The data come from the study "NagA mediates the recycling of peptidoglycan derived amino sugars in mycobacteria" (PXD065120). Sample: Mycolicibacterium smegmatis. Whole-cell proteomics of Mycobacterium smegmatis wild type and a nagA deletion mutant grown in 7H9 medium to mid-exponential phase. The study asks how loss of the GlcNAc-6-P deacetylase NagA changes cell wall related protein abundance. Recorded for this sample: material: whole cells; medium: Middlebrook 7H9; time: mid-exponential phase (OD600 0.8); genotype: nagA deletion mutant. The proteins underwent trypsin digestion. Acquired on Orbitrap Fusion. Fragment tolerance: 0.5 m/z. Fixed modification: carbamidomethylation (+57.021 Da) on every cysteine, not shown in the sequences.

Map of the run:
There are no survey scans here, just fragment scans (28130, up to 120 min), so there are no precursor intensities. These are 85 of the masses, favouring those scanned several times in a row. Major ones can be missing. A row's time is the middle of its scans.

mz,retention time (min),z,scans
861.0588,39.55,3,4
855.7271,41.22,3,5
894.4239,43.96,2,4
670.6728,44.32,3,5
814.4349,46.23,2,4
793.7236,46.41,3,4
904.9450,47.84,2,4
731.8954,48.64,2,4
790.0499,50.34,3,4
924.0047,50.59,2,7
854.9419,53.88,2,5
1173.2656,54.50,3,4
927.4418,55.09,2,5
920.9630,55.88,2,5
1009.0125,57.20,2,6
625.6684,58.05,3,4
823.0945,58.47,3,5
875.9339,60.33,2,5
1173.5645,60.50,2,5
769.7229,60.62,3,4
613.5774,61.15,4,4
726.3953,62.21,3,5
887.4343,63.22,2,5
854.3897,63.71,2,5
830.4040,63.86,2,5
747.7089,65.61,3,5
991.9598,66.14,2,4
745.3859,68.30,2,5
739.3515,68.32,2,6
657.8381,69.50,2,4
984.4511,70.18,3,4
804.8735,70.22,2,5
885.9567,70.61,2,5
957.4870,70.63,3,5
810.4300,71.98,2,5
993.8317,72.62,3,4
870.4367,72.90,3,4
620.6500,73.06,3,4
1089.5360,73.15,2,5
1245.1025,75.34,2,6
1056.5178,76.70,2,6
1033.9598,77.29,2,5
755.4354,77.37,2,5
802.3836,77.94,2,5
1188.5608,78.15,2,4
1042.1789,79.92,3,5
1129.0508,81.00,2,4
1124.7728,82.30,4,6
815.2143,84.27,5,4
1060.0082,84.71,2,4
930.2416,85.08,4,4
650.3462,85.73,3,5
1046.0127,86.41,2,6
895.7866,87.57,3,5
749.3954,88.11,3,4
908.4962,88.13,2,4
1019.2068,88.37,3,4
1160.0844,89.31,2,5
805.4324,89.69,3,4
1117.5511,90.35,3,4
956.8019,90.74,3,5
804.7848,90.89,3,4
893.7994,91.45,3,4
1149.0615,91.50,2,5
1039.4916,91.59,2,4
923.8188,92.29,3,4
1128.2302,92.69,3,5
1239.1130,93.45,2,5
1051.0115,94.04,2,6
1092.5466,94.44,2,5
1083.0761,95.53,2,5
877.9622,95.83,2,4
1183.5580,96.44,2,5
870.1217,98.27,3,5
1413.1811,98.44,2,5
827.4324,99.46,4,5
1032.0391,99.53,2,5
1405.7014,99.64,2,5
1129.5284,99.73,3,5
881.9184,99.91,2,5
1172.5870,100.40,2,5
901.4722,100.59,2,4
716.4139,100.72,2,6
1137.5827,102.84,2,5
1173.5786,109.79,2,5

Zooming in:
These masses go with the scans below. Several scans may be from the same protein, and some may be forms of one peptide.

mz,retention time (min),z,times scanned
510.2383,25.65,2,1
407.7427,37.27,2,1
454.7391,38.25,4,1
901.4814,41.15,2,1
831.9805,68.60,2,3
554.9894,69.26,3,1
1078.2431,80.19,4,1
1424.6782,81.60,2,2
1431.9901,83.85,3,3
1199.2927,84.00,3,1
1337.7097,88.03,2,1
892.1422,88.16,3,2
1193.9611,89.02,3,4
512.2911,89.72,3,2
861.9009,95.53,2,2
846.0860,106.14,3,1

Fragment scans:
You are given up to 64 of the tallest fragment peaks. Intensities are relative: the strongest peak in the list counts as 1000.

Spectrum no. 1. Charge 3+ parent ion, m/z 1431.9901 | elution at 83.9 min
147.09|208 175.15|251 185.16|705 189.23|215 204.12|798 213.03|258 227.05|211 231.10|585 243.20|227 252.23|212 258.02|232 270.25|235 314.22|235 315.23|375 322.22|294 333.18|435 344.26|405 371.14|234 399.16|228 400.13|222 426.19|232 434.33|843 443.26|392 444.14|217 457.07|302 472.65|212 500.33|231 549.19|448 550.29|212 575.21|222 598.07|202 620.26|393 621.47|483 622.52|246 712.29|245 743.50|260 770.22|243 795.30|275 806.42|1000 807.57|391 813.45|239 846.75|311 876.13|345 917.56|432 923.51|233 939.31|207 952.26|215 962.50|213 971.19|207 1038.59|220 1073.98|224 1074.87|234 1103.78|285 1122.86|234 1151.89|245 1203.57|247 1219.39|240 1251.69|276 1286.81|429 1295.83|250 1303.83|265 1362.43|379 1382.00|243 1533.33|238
Fragment matches:
147.09  y1
204.12  y2
333.18  y3
434.33  y4
549.19  y5
620.26  y6
806.42  y7
917.56  y16(2+)
1073.98  y19(2+)
213.03  b2
314.22  b3
443.26  b4
813.45  b8
500.33  b9(2+)
1074.87  b19(2+)
1122.86  b20(2+)
185.16  a2
550.29  y5 iso1
807.57  y7 iso1
Best match: LVTEIEGAWKPDQYSNQMGPESHYETTGPEIWADTEGK
Probability: 0.90
Lower-ranked matches: -

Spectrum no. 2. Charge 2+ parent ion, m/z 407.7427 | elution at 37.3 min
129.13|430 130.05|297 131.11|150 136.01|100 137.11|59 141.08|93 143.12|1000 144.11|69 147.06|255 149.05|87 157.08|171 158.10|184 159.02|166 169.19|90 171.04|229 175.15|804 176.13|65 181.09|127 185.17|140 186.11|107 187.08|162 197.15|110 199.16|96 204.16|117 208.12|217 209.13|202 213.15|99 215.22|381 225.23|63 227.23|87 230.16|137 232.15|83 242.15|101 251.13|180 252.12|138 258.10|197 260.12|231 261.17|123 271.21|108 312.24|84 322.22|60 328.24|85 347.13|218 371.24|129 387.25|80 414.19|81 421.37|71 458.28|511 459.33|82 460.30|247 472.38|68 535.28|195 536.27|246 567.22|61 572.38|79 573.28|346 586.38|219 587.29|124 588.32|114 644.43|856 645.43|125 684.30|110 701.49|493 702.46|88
Fragment matches:
175.15  y1
387.25  y3
458.28  y4
644.43  y6
171.04  b2
157.08  y1-H2O
158.10  y1-NH3
143.12  a2
459.33  y4 iso1
645.43  y6 iso1
Best match: GLGEALVR
Probability: 0.75
Lower-ranked matches: -

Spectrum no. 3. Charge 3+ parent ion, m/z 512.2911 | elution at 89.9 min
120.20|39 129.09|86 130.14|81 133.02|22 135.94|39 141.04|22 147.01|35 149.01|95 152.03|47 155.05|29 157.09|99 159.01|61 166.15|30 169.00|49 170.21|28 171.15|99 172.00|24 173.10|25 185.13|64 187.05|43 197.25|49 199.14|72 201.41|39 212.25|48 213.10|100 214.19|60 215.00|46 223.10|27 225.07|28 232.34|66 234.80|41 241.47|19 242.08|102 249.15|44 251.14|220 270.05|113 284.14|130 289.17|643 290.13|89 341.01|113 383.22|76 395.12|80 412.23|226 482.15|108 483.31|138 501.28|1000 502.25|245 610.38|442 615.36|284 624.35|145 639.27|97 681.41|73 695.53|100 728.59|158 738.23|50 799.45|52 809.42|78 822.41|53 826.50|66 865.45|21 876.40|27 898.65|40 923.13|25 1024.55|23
Fragment matches:
289.17  y3
501.28  y5
251.14  y5(2+)
826.50  y8
1024.55  y10
129.09  b2
171.15  b4(2+)
412.23  b5
610.38  b7
624.35  b13(2+)
157.09  y1-H2O
483.31  a6 or y5-H2O
502.25  y5 iso1
Best match: AGPDAVVVVLLPDGGR
Probability: 0.99
Lower-ranked matches: -

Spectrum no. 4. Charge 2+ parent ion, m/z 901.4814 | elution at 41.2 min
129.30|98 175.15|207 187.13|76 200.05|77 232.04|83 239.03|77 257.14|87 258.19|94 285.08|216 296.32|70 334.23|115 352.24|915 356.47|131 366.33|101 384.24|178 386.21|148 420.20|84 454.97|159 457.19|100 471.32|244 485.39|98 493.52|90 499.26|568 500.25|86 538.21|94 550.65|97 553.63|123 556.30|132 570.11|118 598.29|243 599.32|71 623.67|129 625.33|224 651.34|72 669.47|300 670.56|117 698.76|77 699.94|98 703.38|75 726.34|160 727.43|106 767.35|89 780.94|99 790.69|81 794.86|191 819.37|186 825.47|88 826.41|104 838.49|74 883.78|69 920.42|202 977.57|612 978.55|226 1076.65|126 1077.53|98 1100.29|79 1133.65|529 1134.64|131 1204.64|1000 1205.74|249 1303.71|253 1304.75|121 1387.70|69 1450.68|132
Fragment matches:
175.15  y1
232.04  y2
819.37  y9
920.42  y10
977.57  y11
1076.65  y12
1133.65  y13
1204.64  y14
1303.71  y15
1450.68  y16
352.24  b3
499.26  b4
598.29  b5
669.47  b6
726.34  b7
825.47  b8
334.23  b3-H2O
651.34  b6-H2O
187.13  a2
471.32  a4
500.25  b4 iso1
599.32  b5 iso1
670.56  b6 iso1
978.55  y11 iso1
1077.53  y12 iso1
1134.64  y13 iso1
1205.74  y14 iso1
1304.75  y15 iso1
Best match: ITHFVAGVGTGGTITGTGR
Probability: 0.99
Lower-ranked matches: -

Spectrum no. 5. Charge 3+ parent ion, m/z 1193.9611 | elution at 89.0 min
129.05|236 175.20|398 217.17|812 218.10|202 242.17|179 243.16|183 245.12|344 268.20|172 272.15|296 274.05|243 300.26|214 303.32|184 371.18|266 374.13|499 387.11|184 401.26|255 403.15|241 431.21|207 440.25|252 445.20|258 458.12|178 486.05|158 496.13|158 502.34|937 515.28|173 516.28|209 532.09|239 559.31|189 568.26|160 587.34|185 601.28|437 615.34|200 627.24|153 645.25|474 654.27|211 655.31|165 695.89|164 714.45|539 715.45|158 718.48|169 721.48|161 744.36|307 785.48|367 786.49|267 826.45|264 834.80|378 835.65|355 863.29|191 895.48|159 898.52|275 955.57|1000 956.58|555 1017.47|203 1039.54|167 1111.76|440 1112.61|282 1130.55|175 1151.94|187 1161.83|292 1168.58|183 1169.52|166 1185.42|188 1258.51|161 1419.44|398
Fragment matches:
175.20  y1
303.32  y2
431.21  y3
502.34  y4
601.28  y5
714.45  y6
785.48  y7
898.52  y8
955.57  y9
1111.76  y11
1161.83  y24(2+)
245.12  b2
374.13  b3
445.20  b4
516.28  b5
645.25  b6
744.36  b7
1017.47  b10
1130.55  b11
1258.51  b12
627.24  b6-H2O
217.17  a2
715.45  y6 iso1
1112.61  y11 iso1
Best match: MIEAAEVSGELKPGGTIVEPTSGNTGVGLALVAQQR
Probability: 0.99
Lower-ranked matches: -

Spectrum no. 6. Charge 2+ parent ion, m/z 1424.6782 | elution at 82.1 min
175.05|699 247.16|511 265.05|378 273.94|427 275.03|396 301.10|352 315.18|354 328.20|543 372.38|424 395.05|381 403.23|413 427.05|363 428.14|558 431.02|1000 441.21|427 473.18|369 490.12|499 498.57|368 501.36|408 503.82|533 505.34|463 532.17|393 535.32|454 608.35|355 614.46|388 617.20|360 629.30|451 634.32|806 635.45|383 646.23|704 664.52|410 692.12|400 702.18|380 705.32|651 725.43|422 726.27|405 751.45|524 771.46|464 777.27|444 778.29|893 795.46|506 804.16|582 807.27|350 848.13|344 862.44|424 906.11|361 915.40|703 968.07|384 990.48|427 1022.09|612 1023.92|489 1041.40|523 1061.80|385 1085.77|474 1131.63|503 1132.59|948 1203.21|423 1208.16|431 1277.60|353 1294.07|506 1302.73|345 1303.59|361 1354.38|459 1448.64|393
Fragment matches:
175.05  y1
490.12  y4
634.32  y6
705.32  y7
804.16  y8
990.48  y10
751.45  y15(2+)
795.46  b7
646.23  b6-H2O
777.27  b7-H2O
778.29  b7-NH3
265.05  a2
635.45  y6 iso1
Best match: EYGVSQMPVVGAEPPVM[Oxidation]AGEVAGSVSER
Probability: 0.90
Lower-ranked matches: -

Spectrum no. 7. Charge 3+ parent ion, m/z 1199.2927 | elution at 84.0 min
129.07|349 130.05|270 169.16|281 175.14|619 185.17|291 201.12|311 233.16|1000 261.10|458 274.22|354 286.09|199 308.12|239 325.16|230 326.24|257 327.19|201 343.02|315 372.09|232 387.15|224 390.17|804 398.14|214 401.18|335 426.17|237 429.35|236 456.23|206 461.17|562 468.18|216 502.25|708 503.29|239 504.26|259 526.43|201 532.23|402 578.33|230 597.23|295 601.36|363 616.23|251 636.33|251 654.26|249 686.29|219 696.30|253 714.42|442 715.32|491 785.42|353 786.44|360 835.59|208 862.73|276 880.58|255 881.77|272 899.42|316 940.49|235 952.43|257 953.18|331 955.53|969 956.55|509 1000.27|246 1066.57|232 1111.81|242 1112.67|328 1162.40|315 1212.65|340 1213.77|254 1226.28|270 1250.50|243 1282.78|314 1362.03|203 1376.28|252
Compared with scan 5, the neutral mass is about 15.99 Da heavier. Recurring here: scan 5's y1, y4, y5, y6, y7 and y9. Shifted by that mass: that scan's b2 to 261.10, b3 to 390.17, b4 to 461.17, b5 to 532.23.
Fragment matches:
175.14  y1
502.25  y4
601.36  y5
714.42  y6
785.42  y7
955.53  y9
1212.65  y12
786.44  y16(2+)
899.42  y18(2+)
1112.67  y34(3+)
261.10  b2
390.17  b3
461.17  b4
532.23  b5
686.29  b13(2+)
715.32  b14(2+)
286.09  y2-NH3
880.58  y8-H2O
372.09  b3-H2O
233.16  a2
504.26  a5
503.29  y4 iso1
956.55  y9 iso1
1213.77  y12 iso1
Best match: M[Oxidation]IEAAEVSGELKPGGTIVEPTSGNTGVGLALVAQQR
Probability: 0.90
Lower-ranked matches: -

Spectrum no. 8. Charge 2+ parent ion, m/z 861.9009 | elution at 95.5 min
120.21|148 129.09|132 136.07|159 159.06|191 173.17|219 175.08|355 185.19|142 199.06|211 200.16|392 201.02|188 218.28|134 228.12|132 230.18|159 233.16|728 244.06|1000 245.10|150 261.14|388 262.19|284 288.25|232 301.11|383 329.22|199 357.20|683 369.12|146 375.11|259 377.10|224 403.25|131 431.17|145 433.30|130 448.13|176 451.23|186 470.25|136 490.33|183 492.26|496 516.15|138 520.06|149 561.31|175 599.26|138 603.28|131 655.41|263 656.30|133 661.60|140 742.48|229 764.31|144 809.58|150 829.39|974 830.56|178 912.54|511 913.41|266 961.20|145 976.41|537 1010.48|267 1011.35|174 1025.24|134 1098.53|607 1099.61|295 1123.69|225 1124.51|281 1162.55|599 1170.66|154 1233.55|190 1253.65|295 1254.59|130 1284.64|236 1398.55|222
Fragment matches:
175.08  y1
288.25  y2
492.26  y4
655.41  y5
742.48  y6
829.39  y7
976.41  y8
1162.55  y9
1233.55  y10
261.14  b2
375.11  b3
490.33  b4
561.31  b5
357.20  b3-H2O
233.16  a2
120.21  imm. F
136.07  imm. Y
159.06  imm. W
656.30  y5 iso1
830.56  y7 iso1
Best match: IFNDAWM[Oxidation]SSYGFLR
Probability: 0.99
Lower-ranked matches: -

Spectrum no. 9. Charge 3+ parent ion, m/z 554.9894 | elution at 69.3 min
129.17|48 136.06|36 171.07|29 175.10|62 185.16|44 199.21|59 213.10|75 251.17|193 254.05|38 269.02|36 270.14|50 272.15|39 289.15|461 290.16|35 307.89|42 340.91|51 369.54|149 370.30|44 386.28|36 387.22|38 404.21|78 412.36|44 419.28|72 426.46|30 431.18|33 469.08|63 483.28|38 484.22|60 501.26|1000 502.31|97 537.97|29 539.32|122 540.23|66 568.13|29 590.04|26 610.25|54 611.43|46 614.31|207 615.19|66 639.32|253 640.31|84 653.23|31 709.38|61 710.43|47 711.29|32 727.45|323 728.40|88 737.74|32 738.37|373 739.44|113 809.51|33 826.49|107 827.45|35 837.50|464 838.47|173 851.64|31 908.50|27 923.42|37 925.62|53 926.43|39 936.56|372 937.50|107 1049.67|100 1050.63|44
Against scan 3, this peptide measures about 128.09 Da heavier. Shared peaks include scan 3's y3, y5, y5(2+) and y8. Moved by the same mass: scan 3's b7 to 738.37 (b8 here).
Fragment matches:
175.10  y1
289.15  y3
404.21  y4
501.26  y5
251.17  y5(2+)
614.31  y6
727.45  y7
826.49  y8
925.62  y9
129.17  b3(2+)
639.32  b7
738.37  b8
369.54  b8(2+)
837.50  b9
419.28  b9(2+)
936.56  b10
1049.67  b11
272.15  y3-NH3
386.28  y4-H2O
387.22  y4-NH3
483.28  y5-H2O
484.22  y5-NH3
709.38  y7-H2O
502.31  y5 iso1
615.19  y6 iso1
640.31  b7 iso1
728.40  y7 iso1
739.44  b8 iso1
827.45  y8 iso1
838.47  b9 iso1
926.43  y9 iso1
937.50  b10 iso1
1050.63  b11 iso1
Best match: KAGPDAVVVVLLPDGGR
Probability: 0.99
Lower-ranked matches: -

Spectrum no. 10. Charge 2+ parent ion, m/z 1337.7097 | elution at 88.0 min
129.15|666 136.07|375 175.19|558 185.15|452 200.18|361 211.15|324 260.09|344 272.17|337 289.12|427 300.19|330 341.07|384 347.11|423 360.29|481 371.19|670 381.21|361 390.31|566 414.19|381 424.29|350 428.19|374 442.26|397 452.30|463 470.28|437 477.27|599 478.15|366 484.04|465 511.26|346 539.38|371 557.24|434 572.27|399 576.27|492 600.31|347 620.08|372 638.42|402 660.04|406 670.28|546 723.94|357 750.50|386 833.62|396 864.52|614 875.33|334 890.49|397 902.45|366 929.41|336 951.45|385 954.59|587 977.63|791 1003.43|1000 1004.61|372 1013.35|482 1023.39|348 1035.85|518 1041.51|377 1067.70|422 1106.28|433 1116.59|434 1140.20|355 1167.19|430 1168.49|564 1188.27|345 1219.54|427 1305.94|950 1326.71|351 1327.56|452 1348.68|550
Fragment matches:
289.12  y3
390.31  y4
477.27  y5
576.27  y6
1116.59  y12
1326.71  y14
1067.70  y21(2+)
1188.27  y24(2+)
185.15  b2
300.19  b3
371.19  b4
470.28  b5
670.28  b7
1041.51  b10
1348.68  b13
129.15  y1-H2O
200.18  y2-H2O
452.30  b5-H2O
272.17  a3
1003.43  y11 or y20(2+)
Best match: LADAVAEHM[Oxidation]SPPLPLIGAGELVSTAAK
Probability: 0.99
Lower-ranked matches: -

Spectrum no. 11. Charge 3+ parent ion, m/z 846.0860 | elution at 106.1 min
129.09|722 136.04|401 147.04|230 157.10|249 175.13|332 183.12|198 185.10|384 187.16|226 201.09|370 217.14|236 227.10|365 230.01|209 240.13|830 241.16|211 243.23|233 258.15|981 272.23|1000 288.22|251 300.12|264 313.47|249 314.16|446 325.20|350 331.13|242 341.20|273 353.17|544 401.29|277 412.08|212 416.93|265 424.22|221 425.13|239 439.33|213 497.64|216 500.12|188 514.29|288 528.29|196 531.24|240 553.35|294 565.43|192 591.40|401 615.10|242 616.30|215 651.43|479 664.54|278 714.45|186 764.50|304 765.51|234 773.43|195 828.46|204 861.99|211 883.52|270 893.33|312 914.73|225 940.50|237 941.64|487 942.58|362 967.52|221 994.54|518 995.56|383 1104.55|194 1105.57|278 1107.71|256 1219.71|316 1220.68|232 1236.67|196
Fragment matches:
175.13  y1
272.23  y2
401.29  y3
201.09  y3(2+)
514.29  y4
651.43  y5
764.50  y6
893.33  y7
994.54  y8
1107.71  y9
1236.67  y10
258.15  b2
157.10  y1-H2O
240.13  b2-H2O
353.17  b3-H2O
424.22  b4-H2O
425.13  b4-NH3
553.35  b5-H2O
136.04  imm. Y
995.56  y8 iso1
Best match: EQIAELMSSYFELTELHIEPR isolated at M+1
Probability: 0.99
Lower-ranked matches: -

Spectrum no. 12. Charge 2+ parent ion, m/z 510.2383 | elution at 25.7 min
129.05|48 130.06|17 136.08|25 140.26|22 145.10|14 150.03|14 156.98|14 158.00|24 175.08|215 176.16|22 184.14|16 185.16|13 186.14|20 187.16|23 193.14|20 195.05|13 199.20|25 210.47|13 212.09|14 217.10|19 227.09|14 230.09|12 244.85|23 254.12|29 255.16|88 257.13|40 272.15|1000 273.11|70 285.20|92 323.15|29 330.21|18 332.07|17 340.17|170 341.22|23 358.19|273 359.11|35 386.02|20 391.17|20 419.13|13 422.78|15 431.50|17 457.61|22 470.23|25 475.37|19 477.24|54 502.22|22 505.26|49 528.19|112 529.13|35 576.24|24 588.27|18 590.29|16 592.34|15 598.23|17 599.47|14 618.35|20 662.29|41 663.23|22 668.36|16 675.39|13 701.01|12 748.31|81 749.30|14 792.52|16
Fragment matches:
175.08  y1
272.15  y2
662.29  y6
358.19  b3
505.26  b4
576.24  b5
748.31  b7
158.00  y1-NH3
254.12  y2-H2O
255.16  y2-NH3
340.17  b3-H2O
477.24  a4
136.08  imm. Y
359.11  b3 iso1
663.23  y6 iso1
749.30  b7 iso1
Best match: GYHFAGDPR
Probability: 0.99
Lower-ranked matches: -

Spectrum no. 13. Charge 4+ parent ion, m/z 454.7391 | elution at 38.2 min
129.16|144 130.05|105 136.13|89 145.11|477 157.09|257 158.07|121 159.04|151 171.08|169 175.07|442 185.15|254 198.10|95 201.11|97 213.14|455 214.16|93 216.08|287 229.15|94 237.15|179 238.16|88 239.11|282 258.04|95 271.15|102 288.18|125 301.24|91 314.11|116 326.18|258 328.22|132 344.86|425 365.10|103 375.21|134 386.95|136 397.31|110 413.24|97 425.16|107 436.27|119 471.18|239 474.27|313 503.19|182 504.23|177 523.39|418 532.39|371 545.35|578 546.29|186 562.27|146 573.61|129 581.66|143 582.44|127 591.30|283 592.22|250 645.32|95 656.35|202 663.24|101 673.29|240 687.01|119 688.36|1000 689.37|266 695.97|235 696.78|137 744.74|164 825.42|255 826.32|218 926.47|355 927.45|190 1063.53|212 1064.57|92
Fragment matches:
175.07  y1
375.21  y3
504.23  y4
591.30  y5
688.36  y6
344.86  y6(2+)
825.42  y7
413.24  y7(2+)
926.47  y8
1063.53  y9
532.39  y9(2+)
695.97  y12(2+)
145.11  b2
216.08  b3
157.09  y1-H2O
198.10  b3-H2O
523.39  y9-H2O(2+) or b6-H2O
689.37  y6 iso1
927.45  y8 iso1
1064.57  y9 iso1
Best match: SGALPDLVHTHPSETVR
Probability: 0.99
Lower-ranked matches: -

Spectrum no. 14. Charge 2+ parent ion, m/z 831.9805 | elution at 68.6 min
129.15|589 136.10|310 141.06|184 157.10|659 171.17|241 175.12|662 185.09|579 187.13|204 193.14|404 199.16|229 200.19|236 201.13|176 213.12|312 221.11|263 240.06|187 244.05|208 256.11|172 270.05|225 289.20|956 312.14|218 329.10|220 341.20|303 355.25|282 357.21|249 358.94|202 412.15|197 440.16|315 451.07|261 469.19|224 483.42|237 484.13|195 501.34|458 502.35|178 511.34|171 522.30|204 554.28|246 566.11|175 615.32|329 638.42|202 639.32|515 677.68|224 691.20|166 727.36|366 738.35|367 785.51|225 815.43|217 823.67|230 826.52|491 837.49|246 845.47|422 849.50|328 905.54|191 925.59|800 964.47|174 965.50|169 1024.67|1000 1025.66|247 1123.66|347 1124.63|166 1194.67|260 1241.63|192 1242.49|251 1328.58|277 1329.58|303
Same neutral mass as scan 9, at another charge. Shared peaks include scan 9's b8, b9, y1, y3, y5, y7, y8 and y9.
Fragment matches:
175.12  y1
289.20  y3
501.34  y5
727.36  y7
826.52  y8
925.59  y9
1024.67  y10
1123.66  y11
1194.67  y12
200.19  b2
469.19  b5
639.32  b7
738.35  b8
837.49  b9
157.10  y1-H2O
240.06  b3-NH3
522.30  b6-H2O
502.35  y5 iso1
1025.66  y10 iso1
1124.63  y11 iso1
Best match: KAGPDAVVVVLLPDGGR
Probability: 0.99
Lower-ranked matches: -

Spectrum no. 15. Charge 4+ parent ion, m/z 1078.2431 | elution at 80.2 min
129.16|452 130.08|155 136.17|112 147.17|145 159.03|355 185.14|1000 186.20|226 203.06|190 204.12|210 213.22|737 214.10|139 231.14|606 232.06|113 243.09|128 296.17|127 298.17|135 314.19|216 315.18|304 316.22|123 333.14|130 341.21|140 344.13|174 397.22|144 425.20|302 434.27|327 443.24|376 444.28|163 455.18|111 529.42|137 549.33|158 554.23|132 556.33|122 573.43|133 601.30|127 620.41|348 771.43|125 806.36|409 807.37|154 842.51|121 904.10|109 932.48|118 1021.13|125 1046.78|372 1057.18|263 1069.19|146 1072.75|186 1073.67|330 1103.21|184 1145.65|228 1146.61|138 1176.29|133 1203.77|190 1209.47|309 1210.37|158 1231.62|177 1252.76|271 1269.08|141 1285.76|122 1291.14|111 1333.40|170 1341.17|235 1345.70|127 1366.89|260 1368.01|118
Relative to scan 1, the neutral mass is about 15.99 Da heavier. The peaks in common include that scan's b4, y1, y2, y3, y4, y5, y6 and y7.
Fragment matches:
147.17  y1
204.12  y2
333.14  y3
434.27  y4
549.33  y5
620.41  y6
806.36  y7
1145.65  y10
573.43  y10(2+)
1176.29  y21(2+)
1209.47  y32(3+)
1366.89  y36(3+)
213.22  b2
314.19  b3
443.24  b4
556.33  b5
129.16  y1-H2O
315.18  y3-H2O
296.17  b3-H2O
425.20  b4-H2O
185.14  a2
136.17  imm. Y
159.03  imm. W
807.37  y7 iso1
1146.61  y10 iso1
Best match: LVTEIEGAWKPDQYSNQM[Oxidation]GPESHYETTGPEIWADTEGK
Probability: 0.90
Lower-ranked matches: -

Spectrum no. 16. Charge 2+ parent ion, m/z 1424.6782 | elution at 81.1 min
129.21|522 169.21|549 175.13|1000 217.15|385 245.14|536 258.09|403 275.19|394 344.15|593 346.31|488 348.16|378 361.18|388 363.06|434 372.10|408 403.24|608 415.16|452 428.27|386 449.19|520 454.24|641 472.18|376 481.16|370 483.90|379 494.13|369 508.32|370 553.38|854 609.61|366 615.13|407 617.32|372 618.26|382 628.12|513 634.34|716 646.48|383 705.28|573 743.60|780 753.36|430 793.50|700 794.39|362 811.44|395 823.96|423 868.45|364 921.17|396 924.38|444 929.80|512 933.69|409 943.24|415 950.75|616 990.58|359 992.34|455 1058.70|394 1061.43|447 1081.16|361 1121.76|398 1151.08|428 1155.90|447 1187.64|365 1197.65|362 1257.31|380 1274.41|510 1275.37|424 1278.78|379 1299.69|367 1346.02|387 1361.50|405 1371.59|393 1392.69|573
Same precursor as scan 6. A modification may sit on another residue here, which would move the fragments between the two sites. Recurring here: that scan's y1, y6, y7 and y10.
Fragment matches:
175.13  y1
634.34  y6
705.28  y7
990.58  y10
1061.43  y11
743.60  y15(2+)
1278.78  y26(2+)
449.19  b4
811.44  b7
Best match: EYGVSQM[Oxidation]PVVGAEPPVMAGEVAGSVSER
Probability: 0.85
Lower-ranked matches: -

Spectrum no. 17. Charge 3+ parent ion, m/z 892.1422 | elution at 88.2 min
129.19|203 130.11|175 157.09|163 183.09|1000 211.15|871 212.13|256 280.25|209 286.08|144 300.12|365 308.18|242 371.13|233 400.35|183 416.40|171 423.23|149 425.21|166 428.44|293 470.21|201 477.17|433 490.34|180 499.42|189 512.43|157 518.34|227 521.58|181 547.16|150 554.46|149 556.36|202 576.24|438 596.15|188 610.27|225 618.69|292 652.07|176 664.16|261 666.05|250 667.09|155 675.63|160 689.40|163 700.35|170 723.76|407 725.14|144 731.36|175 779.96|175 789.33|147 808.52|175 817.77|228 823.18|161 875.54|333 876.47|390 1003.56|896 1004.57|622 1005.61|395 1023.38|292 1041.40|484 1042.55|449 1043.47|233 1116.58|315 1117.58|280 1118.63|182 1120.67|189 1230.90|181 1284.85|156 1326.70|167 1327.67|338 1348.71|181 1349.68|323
Same neutral mass as scan 10, in a different charge state and at about the same time. Shared peaks include that scan's b4, b5, b10, b13, y5, y6, y12 and y14.
Fragment matches:
477.17  y5
576.24  y6
689.40  y7
875.54  y9
1003.56  y11
1116.58  y12
1326.70  y14
664.16  y14(2+)
817.77  y17(2+)
300.12  b3
371.13  b4
470.21  b5
1041.40  b10
1348.71  b13
723.76  b14(2+)
779.96  b15(2+)
808.52  y17-H2O(2+)
789.33  b8-H2O
1023.38  b10-H2O
157.09  a2
1004.57  y11 iso1
1117.58  y12 iso1
Best match: LADAVAEHM[Oxidation]SPPLPLIGAGELVSTAAK
Probability: 0.99
Lower-ranked matches: -

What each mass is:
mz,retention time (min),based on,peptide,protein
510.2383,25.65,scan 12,GYHFAGDPR,N-acetyltransferase domain-containing protein (A0R027)
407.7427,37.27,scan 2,GLGEALVR (uncertain),"N-acetyltransferase domain-containing protein (A0R027), if the peptide is right"
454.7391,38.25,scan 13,SGALPDLVHTHPSETVR,Cystathionine beta-synthase (A0R2X8)
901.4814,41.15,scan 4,ITHFVAGVGTGGTITGTGR,Cystathionine beta-synthase (A0R2X8)
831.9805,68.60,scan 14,KAGPDAVVVVLLPDGGR,Cystathionine beta-synthase (A0R2X8)
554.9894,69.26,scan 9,KAGPDAVVVVLLPDGGR,Cystathionine beta-synthase (A0R2X8)
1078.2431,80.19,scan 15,LVTEIEGAWKPDQYSNQM[Oxidation]GPESHYETTGPEIWADTEGK,Cystathionine beta-synthase (A0R2X8)
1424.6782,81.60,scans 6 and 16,EYGVSQMPVVGAEPPVM[Oxidation]AGEVAGSVSER,Cystathionine beta-synthase (A0R2X8)
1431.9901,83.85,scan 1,LVTEIEGAWKPDQYSNQMGPESHYETTGPEIWADTEGK,Cystathionine beta-synthase (A0R2X8)
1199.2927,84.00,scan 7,M[Oxidation]IEAAEVSGELKPGGTIVEPTSGNTGVGLALVAQQR,Cystathionine beta-synthase (A0R2X8)
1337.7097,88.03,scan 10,LADAVAEHM[Oxidation]SPPLPLIGAGELVSTAAK,Cystathionine beta-synthase (A0R2X8)
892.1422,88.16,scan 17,LADAVAEHM[Oxidation]SPPLPLIGAGELVSTAAK,Cystathionine beta-synthase (A0R2X8)
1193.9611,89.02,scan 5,MIEAAEVSGELKPGGTIVEPTSGNTGVGLALVAQQR,Cystathionine beta-synthase (A0R2X8)
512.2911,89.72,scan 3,AGPDAVVVVLLPDGGR,Cystathionine beta-synthase (A0R2X8)
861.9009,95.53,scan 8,IFNDAWM[Oxidation]SSYGFLR,Cystathionine beta-synthase (A0R2X8)
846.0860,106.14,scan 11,EQIAELMSSYFELTELHIEPR isolated at M+1,N-acetyltransferase domain-containing protein (A0R027)

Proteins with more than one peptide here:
- Scans 1, 3, 4, 5, 6, 7, 8, 9, 10, 13, 14, 15, 16 and 17: 9 peptides of Cystathionine beta-synthase (MSMEG_5270, A0R2X8). These scans cover residues 51-86, 135-191, 283-299, 305-318, 337-353, 361-388 and 401-427 of its 463 residues.
- Scans 11 and 12: 2 peptides of N-acetyltransferase domain-containing protein (MSMEG_4238, A0R027). These scans cover residues 114-134 and 186-194 of its 205 residues. Scan 2 may belong here too.